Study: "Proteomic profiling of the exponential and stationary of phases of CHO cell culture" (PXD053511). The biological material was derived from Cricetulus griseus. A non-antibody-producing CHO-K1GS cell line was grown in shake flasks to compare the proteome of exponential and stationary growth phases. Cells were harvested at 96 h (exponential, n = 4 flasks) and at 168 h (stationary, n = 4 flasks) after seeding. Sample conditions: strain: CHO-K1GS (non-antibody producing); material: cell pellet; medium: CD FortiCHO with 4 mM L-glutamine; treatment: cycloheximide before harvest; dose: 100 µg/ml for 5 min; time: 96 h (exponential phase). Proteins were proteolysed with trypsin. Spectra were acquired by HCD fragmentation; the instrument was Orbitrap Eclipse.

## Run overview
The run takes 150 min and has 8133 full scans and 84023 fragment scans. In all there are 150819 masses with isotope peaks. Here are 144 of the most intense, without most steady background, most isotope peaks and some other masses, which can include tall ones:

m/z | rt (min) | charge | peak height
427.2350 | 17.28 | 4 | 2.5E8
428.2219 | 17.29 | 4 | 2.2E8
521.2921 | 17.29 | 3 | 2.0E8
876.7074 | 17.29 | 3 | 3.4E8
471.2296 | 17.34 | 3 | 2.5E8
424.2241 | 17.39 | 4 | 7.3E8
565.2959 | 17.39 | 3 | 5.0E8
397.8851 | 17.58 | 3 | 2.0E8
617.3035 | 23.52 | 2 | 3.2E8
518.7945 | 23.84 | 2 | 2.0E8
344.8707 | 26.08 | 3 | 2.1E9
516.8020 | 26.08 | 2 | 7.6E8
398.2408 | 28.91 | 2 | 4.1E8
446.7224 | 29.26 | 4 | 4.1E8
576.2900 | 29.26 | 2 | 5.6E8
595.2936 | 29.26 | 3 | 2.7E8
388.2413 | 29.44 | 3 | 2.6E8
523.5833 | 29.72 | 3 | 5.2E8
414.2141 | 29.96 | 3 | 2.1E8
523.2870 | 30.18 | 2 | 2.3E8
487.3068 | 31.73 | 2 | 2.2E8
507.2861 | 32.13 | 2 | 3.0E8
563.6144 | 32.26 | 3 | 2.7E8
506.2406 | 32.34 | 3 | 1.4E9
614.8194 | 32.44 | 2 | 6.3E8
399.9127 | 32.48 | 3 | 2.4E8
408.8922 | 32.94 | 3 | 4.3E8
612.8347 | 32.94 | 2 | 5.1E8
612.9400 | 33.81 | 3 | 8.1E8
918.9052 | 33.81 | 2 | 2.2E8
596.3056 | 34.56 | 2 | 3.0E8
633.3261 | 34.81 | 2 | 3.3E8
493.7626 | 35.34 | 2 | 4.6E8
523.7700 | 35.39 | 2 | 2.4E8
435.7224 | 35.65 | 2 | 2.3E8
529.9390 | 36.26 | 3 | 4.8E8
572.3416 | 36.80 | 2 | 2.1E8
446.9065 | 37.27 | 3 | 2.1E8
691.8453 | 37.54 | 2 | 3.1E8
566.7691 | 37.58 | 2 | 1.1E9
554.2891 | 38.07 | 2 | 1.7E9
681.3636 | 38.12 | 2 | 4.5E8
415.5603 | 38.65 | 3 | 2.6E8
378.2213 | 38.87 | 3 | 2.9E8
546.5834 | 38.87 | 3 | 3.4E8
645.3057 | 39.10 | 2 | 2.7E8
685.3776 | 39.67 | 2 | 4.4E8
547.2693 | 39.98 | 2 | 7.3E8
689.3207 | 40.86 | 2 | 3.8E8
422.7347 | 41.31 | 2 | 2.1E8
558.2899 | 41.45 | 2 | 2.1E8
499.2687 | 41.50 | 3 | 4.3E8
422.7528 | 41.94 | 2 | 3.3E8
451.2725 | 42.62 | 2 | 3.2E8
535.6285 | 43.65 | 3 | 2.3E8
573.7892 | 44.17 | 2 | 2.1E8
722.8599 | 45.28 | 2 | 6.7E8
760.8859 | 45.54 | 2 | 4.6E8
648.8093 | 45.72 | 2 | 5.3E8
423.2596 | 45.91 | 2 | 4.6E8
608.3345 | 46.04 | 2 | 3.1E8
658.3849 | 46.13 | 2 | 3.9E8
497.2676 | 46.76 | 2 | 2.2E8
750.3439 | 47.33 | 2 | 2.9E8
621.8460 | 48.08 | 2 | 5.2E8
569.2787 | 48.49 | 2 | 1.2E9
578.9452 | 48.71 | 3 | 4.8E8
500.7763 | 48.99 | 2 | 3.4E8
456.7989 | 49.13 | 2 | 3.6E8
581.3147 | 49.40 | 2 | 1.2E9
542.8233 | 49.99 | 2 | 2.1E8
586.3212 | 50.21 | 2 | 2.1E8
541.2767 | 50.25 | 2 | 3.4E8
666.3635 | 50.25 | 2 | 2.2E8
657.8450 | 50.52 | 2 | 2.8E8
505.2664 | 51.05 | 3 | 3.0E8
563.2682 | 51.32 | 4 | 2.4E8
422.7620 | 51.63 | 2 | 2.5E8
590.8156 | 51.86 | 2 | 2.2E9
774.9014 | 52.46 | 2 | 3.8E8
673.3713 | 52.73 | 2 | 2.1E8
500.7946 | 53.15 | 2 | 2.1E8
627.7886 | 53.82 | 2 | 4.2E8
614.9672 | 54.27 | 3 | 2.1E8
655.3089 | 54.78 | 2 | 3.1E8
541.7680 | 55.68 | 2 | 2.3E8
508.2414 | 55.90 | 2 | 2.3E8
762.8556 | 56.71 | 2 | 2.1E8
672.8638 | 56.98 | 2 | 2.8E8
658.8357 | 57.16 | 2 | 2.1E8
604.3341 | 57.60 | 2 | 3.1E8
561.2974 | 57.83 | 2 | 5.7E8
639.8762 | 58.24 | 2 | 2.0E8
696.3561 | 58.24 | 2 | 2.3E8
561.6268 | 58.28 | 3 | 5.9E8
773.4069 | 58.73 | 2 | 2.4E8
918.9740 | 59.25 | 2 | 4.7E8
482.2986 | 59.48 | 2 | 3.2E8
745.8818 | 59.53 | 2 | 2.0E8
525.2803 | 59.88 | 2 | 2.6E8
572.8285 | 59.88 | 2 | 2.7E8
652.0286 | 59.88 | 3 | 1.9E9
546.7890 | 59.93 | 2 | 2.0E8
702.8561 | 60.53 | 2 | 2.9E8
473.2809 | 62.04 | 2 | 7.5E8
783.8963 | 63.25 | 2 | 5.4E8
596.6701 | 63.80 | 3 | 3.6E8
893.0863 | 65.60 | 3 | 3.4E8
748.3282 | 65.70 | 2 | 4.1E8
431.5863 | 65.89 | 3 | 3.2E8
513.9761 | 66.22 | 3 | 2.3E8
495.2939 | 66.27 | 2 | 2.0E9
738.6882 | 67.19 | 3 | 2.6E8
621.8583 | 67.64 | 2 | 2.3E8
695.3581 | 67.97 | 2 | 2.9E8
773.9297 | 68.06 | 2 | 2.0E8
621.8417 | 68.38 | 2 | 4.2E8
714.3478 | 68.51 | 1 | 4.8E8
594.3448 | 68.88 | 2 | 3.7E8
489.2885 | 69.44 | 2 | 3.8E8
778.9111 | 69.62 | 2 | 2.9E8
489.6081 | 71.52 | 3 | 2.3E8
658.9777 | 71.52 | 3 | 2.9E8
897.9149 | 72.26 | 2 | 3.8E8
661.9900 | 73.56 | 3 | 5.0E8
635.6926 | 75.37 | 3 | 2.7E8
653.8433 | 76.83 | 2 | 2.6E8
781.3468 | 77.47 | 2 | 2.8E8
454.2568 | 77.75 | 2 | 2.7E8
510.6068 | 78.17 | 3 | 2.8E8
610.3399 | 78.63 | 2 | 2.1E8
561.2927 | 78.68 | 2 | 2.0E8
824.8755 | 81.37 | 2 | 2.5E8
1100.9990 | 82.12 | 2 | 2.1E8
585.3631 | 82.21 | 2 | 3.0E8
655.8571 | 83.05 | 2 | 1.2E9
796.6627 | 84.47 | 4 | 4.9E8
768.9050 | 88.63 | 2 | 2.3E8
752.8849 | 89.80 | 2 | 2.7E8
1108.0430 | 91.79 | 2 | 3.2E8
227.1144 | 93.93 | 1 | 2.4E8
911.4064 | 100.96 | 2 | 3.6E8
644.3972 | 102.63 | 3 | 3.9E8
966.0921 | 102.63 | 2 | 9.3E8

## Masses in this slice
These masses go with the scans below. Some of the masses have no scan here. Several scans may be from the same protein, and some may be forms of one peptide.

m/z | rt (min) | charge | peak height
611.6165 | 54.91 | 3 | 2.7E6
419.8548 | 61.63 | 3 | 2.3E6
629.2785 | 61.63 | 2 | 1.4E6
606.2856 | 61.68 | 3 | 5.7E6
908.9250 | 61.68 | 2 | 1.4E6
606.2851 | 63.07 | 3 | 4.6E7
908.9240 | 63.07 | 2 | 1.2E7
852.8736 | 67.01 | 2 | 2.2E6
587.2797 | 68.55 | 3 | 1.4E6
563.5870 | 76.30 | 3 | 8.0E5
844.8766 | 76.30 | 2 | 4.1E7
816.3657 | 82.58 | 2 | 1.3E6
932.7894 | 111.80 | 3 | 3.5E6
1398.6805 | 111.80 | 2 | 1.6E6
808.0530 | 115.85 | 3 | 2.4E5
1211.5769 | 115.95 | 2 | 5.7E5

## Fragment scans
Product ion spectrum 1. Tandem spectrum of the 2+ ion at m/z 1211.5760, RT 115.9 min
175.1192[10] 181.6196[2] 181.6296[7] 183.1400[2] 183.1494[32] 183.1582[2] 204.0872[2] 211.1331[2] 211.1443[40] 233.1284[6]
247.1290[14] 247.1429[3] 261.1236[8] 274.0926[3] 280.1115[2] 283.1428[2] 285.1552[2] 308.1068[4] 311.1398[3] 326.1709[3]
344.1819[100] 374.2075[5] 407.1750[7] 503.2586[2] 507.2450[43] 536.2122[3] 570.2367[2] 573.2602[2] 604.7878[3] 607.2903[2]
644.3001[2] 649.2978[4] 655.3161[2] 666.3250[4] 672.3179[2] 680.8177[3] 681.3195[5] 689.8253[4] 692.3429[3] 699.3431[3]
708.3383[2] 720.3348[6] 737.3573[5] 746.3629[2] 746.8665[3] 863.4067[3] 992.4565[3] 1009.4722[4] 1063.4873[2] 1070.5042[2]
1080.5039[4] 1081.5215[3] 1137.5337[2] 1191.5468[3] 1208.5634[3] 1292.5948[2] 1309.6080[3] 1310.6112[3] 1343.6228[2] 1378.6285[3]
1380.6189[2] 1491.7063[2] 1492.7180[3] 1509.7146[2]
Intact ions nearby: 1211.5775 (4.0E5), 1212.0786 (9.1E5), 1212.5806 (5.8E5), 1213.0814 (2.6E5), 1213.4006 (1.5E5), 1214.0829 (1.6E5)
Explained peaks: y3 at 344.1819 | y4 at 507.2450 | internal PL at 211.1443 | internal PL-CO at 183.1494 | y2 at 247.1290 | internal YP at 261.1236 | internal C[+57.0215]FV at 407.1750 | internal YP-CO at 233.1284 | b7-NH3 at 720.3348 | b7 at 737.3573 | internal YPL at 374.2075 | b6 at 666.3250 | b12 at 1080.5039 | b6-NH3 at 649.2978 | b11 at 1009.4722 | internal C[+57.0215]F at 308.1068 | b11-NH3 at 992.4565 | b17-NH3 at 1492.7180 | b14 at 1208.5634 | b16-H2O at 1378.6285 | b2 at 311.1398 | b15 isotope at 1310.6112 | b9-H2O at 863.4067 | y3-H2O at 326.1709 | b14-NH3 at 1191.5468 | b15 at 1309.6080 | b5-NH3 at 536.2122 | internal FV at 247.1429 | internal C[+57.0215]FVY at 570.2367 | internal C[+57.0215]F-CO at 280.1115 | b15-NH3 at 1292.5948 | b12-NH3 at 1063.4873 | internal GNL at 285.1552 | b17 at 1509.7146 | a2 at 283.1428 | b17-H2O at 1491.7063 | b13 at 1137.5337
Suggested sequence: YFAGNLASGGAAGATSLC[+57.0215]FVYPLD
Estimated probability: 0.99

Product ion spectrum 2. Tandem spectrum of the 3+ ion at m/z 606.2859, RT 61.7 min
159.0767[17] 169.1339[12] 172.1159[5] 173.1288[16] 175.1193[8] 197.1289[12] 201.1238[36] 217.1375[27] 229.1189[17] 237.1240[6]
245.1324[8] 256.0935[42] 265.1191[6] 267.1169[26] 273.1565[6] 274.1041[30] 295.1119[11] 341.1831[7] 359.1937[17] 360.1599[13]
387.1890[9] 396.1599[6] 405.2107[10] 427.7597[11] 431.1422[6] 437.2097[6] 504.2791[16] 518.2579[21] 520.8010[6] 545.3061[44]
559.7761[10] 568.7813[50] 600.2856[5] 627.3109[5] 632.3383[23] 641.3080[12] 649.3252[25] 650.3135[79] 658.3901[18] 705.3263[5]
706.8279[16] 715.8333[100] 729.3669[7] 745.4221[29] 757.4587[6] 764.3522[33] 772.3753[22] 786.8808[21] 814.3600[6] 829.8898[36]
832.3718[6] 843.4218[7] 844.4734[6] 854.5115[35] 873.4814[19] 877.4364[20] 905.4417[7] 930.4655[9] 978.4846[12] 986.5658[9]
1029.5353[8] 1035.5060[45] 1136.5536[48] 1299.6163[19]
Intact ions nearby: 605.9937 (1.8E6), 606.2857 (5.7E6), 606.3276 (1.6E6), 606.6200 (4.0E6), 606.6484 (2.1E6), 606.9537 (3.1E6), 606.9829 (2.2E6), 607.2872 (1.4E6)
Explained peaks: y11++ at 715.8333 | y10++ at 650.3135 | y9++ at 568.7813 | y9 at 1136.5536 | y8 at 1035.5060 | b3-H2O at 256.0935 | internal DI-CO at 201.1238 | y13++ at 829.8898 | y5 at 764.3522 | b3 at 274.1041 | internal IM-CO at 217.1375 | internal MY-CO at 267.1169 | y4 at 649.3252 | y12++ at 772.3753 | y8++ at 518.2579 | y6 at 877.4364 | y10 at 1299.6163 | internal DI at 229.1189 | a4 at 359.1937 | b2 at 159.0767 | y11-H2O++ at 706.8279 | internal DIM at 360.1599 | y10-H2O++ at 641.3080 | y7 at 978.4846 | internal MY at 295.1119 | y9-H2O++ at 559.7761 | b4 at 387.1890 | internal IM at 245.1324 | internal YT-CO at 237.1240 | internal MYT at 396.1599 | internal YT at 265.1191 | precursor-H2O+++ at 600.2856
Suggested sequence: GTDIMYTGTIDC[+57.0215]WRK
Estimated probability: 0.99

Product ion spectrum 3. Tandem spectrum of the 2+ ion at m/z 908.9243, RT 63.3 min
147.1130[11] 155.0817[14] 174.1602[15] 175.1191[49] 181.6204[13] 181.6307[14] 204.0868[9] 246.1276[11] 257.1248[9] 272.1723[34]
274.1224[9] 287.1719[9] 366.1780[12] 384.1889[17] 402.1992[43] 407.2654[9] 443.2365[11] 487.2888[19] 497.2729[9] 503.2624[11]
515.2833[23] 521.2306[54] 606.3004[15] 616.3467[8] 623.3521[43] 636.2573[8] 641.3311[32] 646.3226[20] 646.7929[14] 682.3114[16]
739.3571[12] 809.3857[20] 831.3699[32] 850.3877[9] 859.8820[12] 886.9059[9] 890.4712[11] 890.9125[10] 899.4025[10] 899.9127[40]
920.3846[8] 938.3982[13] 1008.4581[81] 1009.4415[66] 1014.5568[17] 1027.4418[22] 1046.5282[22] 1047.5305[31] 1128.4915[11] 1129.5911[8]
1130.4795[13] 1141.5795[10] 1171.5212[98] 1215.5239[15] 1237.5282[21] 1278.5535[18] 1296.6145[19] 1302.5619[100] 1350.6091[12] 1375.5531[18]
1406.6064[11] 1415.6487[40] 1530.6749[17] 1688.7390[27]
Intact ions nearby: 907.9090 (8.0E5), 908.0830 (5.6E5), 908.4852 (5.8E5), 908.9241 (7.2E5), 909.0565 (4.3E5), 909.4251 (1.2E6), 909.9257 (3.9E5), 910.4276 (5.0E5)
Explained peaks: y10 at 1302.5619 | y9 at 1171.5212 | y8 at 1008.4581 | y3 at 521.2306 | y1 at 175.1191 | b4 at 402.1992 | y11 at 1415.6487 | precursor-H2O++ at 899.9127 | y14 at 1688.7390 | b5 at 515.2833 | b7 at 809.3857 | b6 at 646.3226 | b12 at 1296.6145 | a5 at 487.2888 | b4-H2O at 384.1889 | y12 at 1530.6749 | b3 at 287.1719 | b5-H2O at 497.2729 | y6 at 850.3877 | y4 at 636.2573
Suggested sequence: KGTDIMYTGTIDC[+57.0215]WR
Estimated probability: 0.99

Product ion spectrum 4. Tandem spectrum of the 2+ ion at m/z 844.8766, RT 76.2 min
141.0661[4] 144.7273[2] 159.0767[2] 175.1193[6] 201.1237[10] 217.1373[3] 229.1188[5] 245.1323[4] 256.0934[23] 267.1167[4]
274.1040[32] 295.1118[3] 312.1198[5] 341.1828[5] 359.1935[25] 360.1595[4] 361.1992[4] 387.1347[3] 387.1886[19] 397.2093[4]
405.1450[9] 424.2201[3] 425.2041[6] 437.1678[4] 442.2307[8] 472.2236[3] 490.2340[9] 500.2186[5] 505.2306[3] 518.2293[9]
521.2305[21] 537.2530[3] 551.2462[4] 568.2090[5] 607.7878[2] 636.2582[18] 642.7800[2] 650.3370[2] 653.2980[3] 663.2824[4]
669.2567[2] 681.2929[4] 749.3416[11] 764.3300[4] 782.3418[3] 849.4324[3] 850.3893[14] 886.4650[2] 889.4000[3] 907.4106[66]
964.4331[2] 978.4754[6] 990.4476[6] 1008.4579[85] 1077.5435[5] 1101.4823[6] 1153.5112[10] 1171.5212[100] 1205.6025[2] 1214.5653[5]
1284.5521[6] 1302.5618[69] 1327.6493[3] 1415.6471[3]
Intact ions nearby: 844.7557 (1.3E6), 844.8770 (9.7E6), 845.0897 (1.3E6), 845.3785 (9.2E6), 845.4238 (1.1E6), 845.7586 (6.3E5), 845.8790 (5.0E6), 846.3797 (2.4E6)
Relative to scan 3, this peptide measures about 128.10 Da lighter. The peaks in common include scan 3's y1, y3, y4, y6, y8, y9, y10 and y11. Moved by the same mass: scan 3's b3 to 159.0767 (b2 here), b4 to 274.1040 (b3 here), b5 to 387.1886 (b4 here), b6 to 518.2293 (b5 here), b7 to 681.2929 (b6 here).
Explained peaks: y9 at 1171.5212 | y8 at 1008.4579 | y10 at 1302.5618 | y7 at 907.4106 | b3 at 274.1040 | a4 at 359.1935 | b3-H2O at 256.0934 | y3 at 521.2305 | b4 at 387.1886 | y4 at 636.2582 | y6 at 850.3893 | y5 at 749.3416 | y9-H2O at 1153.5112 | a5 at 490.2340 | b5 at 518.2293 | y10-H2O at 1284.5521 | y8-H2O at 990.4476 | y1 at 175.1193 | internal DI at 229.1188 | b5-H2O at 500.2186 | b2-H2O at 141.0661 | b6-H2O at 663.2824 | b7-H2O at 764.3300 | b6 at 681.2929 | internal IM at 245.1323 | y2 at 361.1992 | internal MY-CO at 267.1167 | internal DIM at 360.1595 | a6 at 653.2980 | internal IM-CO at 217.1373 | b7 at 782.3418 | y11 at 1415.6471 | y7-H2O at 889.4000 | internal MY at 295.1118 | y10-H2O++ at 642.7800 | b2 at 159.0767
Suggested sequence: GTDIMYTGTIDC[+57.0215]WR
Estimated probability: 0.99
Further peaks fit a co-eluting peptide: TVNRQEEEDLLQVEAQLSSDTK, 3+, precursor 844.75. Ions: b2 at 201.1237 | y5 at 537.2530 | y6 at 650.3370 | y8 at 849.4324 | y9 at 978.4754 | y10 at 1077.5435 | b9 at 1101.4823 | y11 at 1205.6025 | b10 at 1214.5653 | b11 at 1327.6493

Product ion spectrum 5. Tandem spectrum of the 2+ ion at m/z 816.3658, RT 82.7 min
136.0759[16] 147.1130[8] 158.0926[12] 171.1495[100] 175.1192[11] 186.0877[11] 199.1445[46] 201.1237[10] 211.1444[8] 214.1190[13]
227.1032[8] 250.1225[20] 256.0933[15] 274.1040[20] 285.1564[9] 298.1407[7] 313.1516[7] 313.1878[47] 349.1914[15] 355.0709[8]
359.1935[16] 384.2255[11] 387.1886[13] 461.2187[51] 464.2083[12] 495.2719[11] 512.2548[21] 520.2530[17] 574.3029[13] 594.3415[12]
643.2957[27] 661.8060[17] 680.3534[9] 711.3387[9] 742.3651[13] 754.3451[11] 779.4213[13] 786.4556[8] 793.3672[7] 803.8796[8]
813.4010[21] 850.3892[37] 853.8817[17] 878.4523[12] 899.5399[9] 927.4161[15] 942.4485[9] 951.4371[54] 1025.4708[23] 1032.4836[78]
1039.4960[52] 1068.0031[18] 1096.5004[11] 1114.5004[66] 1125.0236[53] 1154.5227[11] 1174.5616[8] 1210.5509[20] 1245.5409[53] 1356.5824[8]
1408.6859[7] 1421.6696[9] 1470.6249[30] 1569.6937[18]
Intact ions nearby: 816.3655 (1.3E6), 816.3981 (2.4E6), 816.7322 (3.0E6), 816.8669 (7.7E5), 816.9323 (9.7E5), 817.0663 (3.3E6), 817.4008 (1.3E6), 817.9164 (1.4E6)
Compared with scan 4, the neutral mass is about 57.02 Da lighter. Shared peaks include scan 4's b3, b4 and y1. Moved by the same mass: that scan's y3 to 464.2083, y6 to 793.3672, y7 to 850.3892, y8 to 951.4371, y9 to 1114.5004.
Explained peaks: y9 at 1114.5004 | y8 at 951.4371 | y10 at 1245.5409 | y7 at 850.3892 | b3 at 274.1040 | a4 at 359.1935 | Imm-Y at 136.0759 | b3-H2O at 256.0933 | b4 at 387.1886 | y1-NH3 at 158.0926 | y3 at 464.2083 | y1 at 175.1192 | y6 at 793.3672
Suggested sequence: GTDIMYTGTIDCWR
Estimated probability: 0.99

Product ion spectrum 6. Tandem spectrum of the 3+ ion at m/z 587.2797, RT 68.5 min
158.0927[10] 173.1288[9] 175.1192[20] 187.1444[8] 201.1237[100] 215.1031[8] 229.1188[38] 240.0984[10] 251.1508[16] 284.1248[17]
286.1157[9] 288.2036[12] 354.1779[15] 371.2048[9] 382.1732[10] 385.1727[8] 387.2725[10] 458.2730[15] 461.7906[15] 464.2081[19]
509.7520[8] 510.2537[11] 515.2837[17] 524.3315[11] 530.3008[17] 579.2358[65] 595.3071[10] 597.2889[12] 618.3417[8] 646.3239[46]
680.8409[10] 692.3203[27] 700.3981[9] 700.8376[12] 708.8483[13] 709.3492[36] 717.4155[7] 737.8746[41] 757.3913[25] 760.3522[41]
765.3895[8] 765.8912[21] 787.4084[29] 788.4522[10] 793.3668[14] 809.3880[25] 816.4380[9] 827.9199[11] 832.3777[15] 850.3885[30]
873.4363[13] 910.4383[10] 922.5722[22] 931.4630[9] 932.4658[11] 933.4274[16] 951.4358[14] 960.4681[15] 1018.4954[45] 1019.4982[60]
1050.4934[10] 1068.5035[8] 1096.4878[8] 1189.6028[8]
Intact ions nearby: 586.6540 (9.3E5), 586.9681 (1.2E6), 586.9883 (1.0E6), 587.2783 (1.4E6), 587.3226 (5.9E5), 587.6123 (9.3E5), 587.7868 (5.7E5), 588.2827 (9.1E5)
Relative to scan 3, the neutral mass is about 57.02 Da lighter. The peaks in common include scan 3's b5, b6, b7 and y1. Shifted by that mass: that scan's y3 to 464.2081, y4 to 579.2358, y6 to 793.3668, y8 to 951.4358.
Explained peaks: y4 at 579.2358 | b6 at 646.3239 | y7 at 850.3885 | y5 at 692.3203 | b7 at 809.3880 | y1 at 175.1192 | y3 at 464.2081 | b5 at 515.2837 | y8-H2O at 933.4274 | y7-H2O at 832.3777 | y8 at 951.4358 | y6 at 793.3668 | b10-H2O at 1050.4934 | y1-NH3 at 158.0927 | b8 at 910.4383 | y9-H2O at 1096.4878 | b10 at 1068.5035 | b4-NH3 at 385.1727
Suggested sequence: KGTDIMYTGTIDCWR
Estimated probability: 0.99

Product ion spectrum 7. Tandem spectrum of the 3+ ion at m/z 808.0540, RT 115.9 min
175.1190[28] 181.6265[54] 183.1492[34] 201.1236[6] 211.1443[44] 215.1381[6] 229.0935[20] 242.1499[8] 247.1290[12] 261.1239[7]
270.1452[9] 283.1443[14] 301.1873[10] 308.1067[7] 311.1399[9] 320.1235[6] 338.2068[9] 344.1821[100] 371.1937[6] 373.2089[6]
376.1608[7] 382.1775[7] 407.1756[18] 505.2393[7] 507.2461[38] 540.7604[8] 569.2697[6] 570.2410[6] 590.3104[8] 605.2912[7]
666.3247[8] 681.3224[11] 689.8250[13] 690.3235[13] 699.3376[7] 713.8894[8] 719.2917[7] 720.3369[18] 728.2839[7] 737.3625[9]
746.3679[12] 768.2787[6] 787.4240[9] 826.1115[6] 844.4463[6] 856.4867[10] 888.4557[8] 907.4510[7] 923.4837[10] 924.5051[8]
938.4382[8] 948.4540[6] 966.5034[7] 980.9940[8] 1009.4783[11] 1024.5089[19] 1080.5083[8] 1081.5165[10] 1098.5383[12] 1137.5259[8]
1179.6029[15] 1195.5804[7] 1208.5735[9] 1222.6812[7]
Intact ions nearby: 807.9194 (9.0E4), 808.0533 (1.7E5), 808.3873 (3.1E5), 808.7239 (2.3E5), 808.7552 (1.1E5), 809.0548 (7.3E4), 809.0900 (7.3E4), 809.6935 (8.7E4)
Same neutral mass as scan 1, in a different charge state and at about the same time. Shared peaks include that scan's b7, b11, b12, b13, b14, y2, y3 and y4.
Explained peaks: y3 at 344.1821 | y4 at 507.2461 | b7-NH3 at 720.3369 | internal C[+57.0215]FV at 407.1756 | a2 at 283.1443 | y2 at 247.1290 | b11 at 1009.4783 | b12 isotope at 1081.5165 | b14 at 1208.5735 | b2 at 311.1399 | b7 at 737.3625 | b13 at 1137.5259 | b10 at 938.4382 | b6 at 666.3247 | b12 at 1080.5083 | b3 at 382.1775 | internal C[+57.0215]FVY at 570.2410 | internal ATSL at 373.2089
Suggested sequence: YFAGNLASGGAAGATSLC[+57.0215]FVYPLD
Estimated probability: 0.99

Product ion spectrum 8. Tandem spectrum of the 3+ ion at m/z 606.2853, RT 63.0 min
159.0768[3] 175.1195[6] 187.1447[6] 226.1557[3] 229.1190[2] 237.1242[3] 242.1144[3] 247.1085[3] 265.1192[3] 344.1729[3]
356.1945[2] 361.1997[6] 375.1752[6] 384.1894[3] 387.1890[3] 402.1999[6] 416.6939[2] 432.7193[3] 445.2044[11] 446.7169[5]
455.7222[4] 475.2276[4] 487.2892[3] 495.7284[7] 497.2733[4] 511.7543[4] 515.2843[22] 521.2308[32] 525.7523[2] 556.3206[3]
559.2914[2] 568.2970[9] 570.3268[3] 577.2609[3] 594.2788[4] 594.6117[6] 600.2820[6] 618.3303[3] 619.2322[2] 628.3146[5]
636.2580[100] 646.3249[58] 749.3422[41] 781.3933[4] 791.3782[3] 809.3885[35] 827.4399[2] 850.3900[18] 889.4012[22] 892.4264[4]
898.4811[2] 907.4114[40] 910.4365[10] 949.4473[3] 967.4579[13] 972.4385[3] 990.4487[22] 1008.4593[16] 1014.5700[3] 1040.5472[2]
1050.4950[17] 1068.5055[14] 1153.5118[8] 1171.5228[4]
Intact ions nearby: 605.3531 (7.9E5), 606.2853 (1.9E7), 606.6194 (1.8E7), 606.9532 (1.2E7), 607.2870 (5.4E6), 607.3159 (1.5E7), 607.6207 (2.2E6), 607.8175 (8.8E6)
The same neutral mass as scan 3, in a different charge state and at about the same time. Recurring here: scan 3's b6, b7, y1, y3, y4, y6, y8 and y9.
Explained peaks: y4 at 636.2580 | b6 at 646.3249 | y5 at 749.3422 | y7 at 907.4114 | b7 at 809.3885 | y3 at 521.2308 | y8-H2O at 990.4487 | b5 at 515.2843 | y7-H2O at 889.4012 | y6 at 850.3900 | b10-H2O at 1050.4950 | y8 at 1008.4593 | b10 at 1068.5055 | b9 at 967.4579 | y7-H2O++ at 445.2044 | b8 at 910.4365 | y9-H2O at 1153.5118 | y8-H2O++ at 495.7284 | y2 at 361.1997 | precursor-H2O+++ at 600.2820 | b4 at 402.1999 | y1 at 175.1195 | y5++ at 375.1752 | b6-H2O at 628.3146 | b8-H2O++ at 446.7169 | b8++ at 455.7222 | a7 at 781.3933 | b8-H2O at 892.4264 | y9 at 1171.5228 | b9-H2O++ at 475.2276 | b5-H2O at 497.2733 | b4-H2O at 384.1894 | b9-H2O at 949.4473 | b7-H2O at 791.3782 | a6 at 618.3303 | internal GT at 159.0768 | a5 at 487.2892 | internal YT-H2O at 247.1085 | internal GTDI at 387.1890 | y2-NH3 at 344.1729 | y9-H2O++ at 577.2609 | internal YT-CO at 237.1242 | internal YT at 265.1192 | y4-NH3 at 619.2322 | y6-H2O++ at 416.6939 | b10-H2O++ at 525.7523 | internal DI at 229.1190
Suggested sequence: KGTDIMYTGTIDC[+57.0215]WR
Estimated probability: 0.99

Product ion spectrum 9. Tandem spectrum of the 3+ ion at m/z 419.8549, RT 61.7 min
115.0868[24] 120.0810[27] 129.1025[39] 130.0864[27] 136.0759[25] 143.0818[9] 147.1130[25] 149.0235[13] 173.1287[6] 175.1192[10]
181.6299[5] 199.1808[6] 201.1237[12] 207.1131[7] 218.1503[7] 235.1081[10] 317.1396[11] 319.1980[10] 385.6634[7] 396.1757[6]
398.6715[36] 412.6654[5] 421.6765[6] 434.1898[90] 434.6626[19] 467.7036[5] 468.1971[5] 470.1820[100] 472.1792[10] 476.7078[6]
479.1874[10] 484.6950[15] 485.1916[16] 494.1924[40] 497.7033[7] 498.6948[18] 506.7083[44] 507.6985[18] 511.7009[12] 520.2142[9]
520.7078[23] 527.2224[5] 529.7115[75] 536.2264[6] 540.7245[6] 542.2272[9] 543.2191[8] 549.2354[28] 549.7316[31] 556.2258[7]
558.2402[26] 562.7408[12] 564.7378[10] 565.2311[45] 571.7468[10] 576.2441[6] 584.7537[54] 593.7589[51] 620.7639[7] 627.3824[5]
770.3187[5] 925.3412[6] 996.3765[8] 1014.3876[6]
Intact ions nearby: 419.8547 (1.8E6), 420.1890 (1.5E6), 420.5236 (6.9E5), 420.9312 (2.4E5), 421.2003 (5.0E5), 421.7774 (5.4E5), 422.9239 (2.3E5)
Explained peaks: y10-H2O++ at 584.7537 | y10++ at 593.7589 | y1-H2O at 129.1025 | y9-NH3++ at 549.7316 | y9-H2O++ at 549.2354 | y1-NH3 at 130.0864 | Imm-F at 120.0810 | y9++ at 558.2402 | Imm-Y at 136.0759 | y1 at 147.1130 | a2 at 115.0868 | y2-NH3 at 201.1237 | y3 at 319.1980 | b2 at 143.0818 | y2 at 218.1503 | y8++ at 476.7078 | y10+++ at 396.1757 | y8-H2O++ at 467.7036 | y8-NH3++ at 468.1971
Suggested sequence: AAYFGIYDTAK plus a calcium ion in place of two protons (+37.947 Da), site not determined
Estimated probability: 0.90

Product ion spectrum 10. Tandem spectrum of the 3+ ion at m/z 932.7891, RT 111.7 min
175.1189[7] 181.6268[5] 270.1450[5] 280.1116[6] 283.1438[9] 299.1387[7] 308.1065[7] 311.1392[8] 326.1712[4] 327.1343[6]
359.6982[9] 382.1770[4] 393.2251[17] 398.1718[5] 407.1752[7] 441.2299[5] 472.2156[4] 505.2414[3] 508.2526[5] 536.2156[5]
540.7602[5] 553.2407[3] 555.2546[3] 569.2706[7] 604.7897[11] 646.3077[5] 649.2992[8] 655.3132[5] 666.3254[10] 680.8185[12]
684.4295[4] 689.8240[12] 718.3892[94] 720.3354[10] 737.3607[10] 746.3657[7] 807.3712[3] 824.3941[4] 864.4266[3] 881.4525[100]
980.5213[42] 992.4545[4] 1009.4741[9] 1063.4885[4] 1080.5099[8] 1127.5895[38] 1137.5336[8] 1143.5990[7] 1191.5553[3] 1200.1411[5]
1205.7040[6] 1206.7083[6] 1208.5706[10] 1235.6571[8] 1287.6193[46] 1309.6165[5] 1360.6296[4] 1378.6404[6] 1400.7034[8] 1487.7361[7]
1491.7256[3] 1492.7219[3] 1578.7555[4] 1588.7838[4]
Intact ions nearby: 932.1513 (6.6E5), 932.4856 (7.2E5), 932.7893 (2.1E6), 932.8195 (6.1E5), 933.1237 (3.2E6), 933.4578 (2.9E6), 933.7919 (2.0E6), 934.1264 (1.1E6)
Relative to scan 7, the neutral mass is about 374.21 Da heavier. Shared peaks include that scan's b2, b3, b6, b7, b11, b12, b13 and b14. Moved by the same mass: that scan's y3 to 718.3892 (y6 here), y4 to 881.4525 (y7 here).
Explained peaks: y7 at 881.4525 | y6 at 718.3892 | y10 at 1287.6193 | y8 at 980.5213 | y9 at 1127.5895 | y3 at 393.2251 | b7 at 737.3607 | b7-NH3 at 720.3354 | b6 at 666.3254 | b14 at 1208.5706 | a2 at 283.1438 | b11 at 1009.4741 | y6++ at 359.6982 | b12 at 1080.5099 | y11 at 1400.7034 | b13 at 1137.5336 | b2 at 311.1392 | b6-NH3 at 649.2992 | y1 at 175.1189 | y12 at 1487.7361 | internal C[+57.0215]FV at 407.1752 | internal C[+57.0215]F at 308.1065 | internal C[+57.0215]F-CO at 280.1116 | b16-H2O at 1378.6404 | b15 at 1309.6165 | y4 at 508.2526 | b5-NH3 at 536.2156 | y7++ at 441.2299 | internal PLD at 326.1712 | y13 at 1588.7838 | b12-NH3 at 1063.4885 | b3 at 382.1770 | b8 at 824.3941 | b11-NH3 at 992.4545 | b17-H2O isotope at 1492.7219 | b17-H2O at 1491.7256 | b5 at 553.2407 | y7-NH3 at 864.4266 | b8-NH3 at 807.3712
Suggested sequence: YFAGNLASGGAAGATSLC[+57.0215]FVYPLDFAR
Estimated probability: 0.99

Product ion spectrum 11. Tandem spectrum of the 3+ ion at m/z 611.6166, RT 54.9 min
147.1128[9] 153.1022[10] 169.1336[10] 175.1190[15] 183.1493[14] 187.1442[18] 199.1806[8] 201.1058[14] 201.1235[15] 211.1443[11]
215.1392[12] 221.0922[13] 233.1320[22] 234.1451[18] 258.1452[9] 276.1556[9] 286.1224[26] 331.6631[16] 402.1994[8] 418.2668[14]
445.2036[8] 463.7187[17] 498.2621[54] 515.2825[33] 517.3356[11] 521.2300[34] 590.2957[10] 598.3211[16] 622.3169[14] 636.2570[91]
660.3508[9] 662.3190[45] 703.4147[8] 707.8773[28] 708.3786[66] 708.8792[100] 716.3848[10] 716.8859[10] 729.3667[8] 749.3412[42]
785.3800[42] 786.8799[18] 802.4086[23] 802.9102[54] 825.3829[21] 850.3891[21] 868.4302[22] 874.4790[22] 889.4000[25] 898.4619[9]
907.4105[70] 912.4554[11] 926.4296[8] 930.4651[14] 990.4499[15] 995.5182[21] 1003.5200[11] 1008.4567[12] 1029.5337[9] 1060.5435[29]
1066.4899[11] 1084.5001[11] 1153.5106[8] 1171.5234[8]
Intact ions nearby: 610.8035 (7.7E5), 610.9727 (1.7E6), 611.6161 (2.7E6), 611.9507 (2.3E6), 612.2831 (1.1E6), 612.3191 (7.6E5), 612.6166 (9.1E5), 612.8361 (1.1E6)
Compared with scan 8, the neutral mass is about 15.99 Da heavier. The peaks in common include scan 8's y1, y3, y4, y5, y6, y7, y8 and y9. Moved by the same mass, divided by the ion's charge: scan 8's b6 to 662.3190, b7 to 825.3829, b8 to 926.4296, b8++ to 463.7187, b10 to 1084.5001.
Explained peaks: y4 at 636.2570 | y7 at 907.4105 | b5-NH3 at 498.2621 | b6 at 662.3190 | y5 at 749.3412 | y3 at 521.2300 | b5 at 515.2825 | y7-H2O at 889.4000 | b7 at 825.3829 | y6 at 850.3891 | internal TI-CO at 187.1442 | b8++ at 463.7187 | b6++ at 331.6631 | b6-CH4SO at 598.3211 | y8-H2O at 990.4499 | y1 at 175.1190 | y8 at 1008.4567 | internal TI at 215.1392 | b10-H2O at 1066.4899 | b10 at 1084.5001 | b11-H2O++ at 590.2957 | b5++ at 258.1452 | y9-H2O at 1153.5106 | y7-H2O++ at 445.2036 | b4 at 402.1994 | b8 at 926.4296 | y9 at 1171.5234
Suggested sequence: KGTDIM[+15.9949]YTGTIDC[+57.0215]WR
Estimated probability: 0.99

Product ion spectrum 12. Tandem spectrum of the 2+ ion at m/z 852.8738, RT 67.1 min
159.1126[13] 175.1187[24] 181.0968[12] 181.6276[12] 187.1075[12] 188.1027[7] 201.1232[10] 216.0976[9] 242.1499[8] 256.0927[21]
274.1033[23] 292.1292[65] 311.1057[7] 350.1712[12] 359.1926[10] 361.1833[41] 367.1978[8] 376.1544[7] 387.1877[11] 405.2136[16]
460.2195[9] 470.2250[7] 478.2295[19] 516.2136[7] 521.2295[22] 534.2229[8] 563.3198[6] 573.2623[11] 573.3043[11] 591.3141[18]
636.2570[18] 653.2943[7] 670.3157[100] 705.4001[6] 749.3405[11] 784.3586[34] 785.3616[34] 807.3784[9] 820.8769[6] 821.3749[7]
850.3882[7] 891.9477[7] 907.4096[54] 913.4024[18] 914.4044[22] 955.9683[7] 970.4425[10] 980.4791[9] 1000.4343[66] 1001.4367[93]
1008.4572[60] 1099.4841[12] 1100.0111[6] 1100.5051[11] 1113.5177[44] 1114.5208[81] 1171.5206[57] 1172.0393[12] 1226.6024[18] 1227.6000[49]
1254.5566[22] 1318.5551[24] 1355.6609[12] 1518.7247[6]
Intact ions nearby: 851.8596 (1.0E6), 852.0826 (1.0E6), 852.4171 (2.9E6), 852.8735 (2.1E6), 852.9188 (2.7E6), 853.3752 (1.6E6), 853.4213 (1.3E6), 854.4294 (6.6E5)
Relative to scan 4, this peptide measures about 15.99 Da heavier. The peaks in common include scan 4's y1, y3, y4, y5, y6, y7, y8 and y9. Shifted by that mass: scan 4's b5 to 534.2229, y10 to 1318.5551.
Explained peaks: y8 at 1008.4572 | y9 at 1171.5206 | y7 at 907.4096 | y10 at 1318.5551 | y1 at 175.1187 | b3 at 274.1033 | y10-CH4SO at 1254.5566 | y3 at 521.2295 | b3-H2O at 256.0927 | y4 at 636.2570 | b4 at 387.1877 | y5 at 749.3405 | a4 at 359.1926 | b5 at 534.2229 | precursor-CH4SO++ isotope at 821.3749 | b5-CH4SO at 470.2250 | b5-H2O at 516.2136 | y6 at 850.3882 | internal DIM[+15.9949] at 376.1544 | precursor-CH4SO++ at 820.8769
Suggested sequence: GTDIM[+15.9949]YTGTIDC[+57.0215]WR
Estimated probability: 0.99
Further peaks fit a co-eluting peptide: SVYQLLSENPPDGER, 2+, precursor 852.42. Ions: b2 at 187.1075 | b3 at 350.1712 | y3 at 361.1833 | b4 at 478.2295 | y5 at 573.2623 | b5 at 591.3141 | y6 at 670.3157 | y7 at 784.3586 | y8 at 913.4024 | y9 at 1000.4343 | y10 at 1113.5177 | y11 at 1226.6024

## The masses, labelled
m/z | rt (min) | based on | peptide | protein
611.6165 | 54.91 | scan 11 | KGTDIM[+15.9949]YTGTIDC[+57.0215]WR | Slc25a5
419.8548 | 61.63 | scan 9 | AAYFGIYDTAK plus a calcium ion in place of two protons (+37.947 Da), site not determined | Slc25a5
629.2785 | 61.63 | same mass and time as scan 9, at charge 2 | AAYFGIYDTAK and a calcium ion in place of two protons (+37.947 Da), position not fixed by the fragments | Slc25a5
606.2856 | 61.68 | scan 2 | GTDIMYTGTIDC[+57.0215]WRK | Slc25a5
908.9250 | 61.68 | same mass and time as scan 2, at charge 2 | GTDIMYTGTIDC[+57.0215]WRK | Slc25a5
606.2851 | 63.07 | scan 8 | KGTDIMYTGTIDC[+57.0215]WR | Slc25a5
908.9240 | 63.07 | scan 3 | KGTDIMYTGTIDC[+57.0215]WR | Slc25a5
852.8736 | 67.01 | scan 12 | GTDIM[+15.9949]YTGTIDC[+57.0215]WR | Slc25a5
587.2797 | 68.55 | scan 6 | KGTDIMYTGTIDCWR | Slc25a5
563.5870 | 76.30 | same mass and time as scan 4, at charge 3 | GTDIMYTGTIDC[+57.0215]WR | Slc25a5
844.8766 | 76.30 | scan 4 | GTDIMYTGTIDC[+57.0215]WR | Slc25a5
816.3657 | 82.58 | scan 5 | GTDIMYTGTIDCWR | Slc25a5
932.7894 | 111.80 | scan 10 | YFAGNLASGGAAGATSLC[+57.0215]FVYPLDFAR | Slc25a5
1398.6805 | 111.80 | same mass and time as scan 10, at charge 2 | YFAGNLASGGAAGATSLC[+57.0215]FVYPLDFAR | Slc25a5
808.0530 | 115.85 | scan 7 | YFAGNLASGGAAGATSLC[+57.0215]FVYPLD | Slc25a5
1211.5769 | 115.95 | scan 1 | YFAGNLASGGAAGATSLC[+57.0215]FVYPLD | Slc25a5

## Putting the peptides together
- Scans 1, 2, 3, 4, 5, 6, 7, 8, 9, 10, 11 and 12: 6 peptides of ADP/ATP translocase (Slc25a5, A0A8C2LJ81). These scans cover residues 112-138, 189-199 and 245-260 of its 298 residues.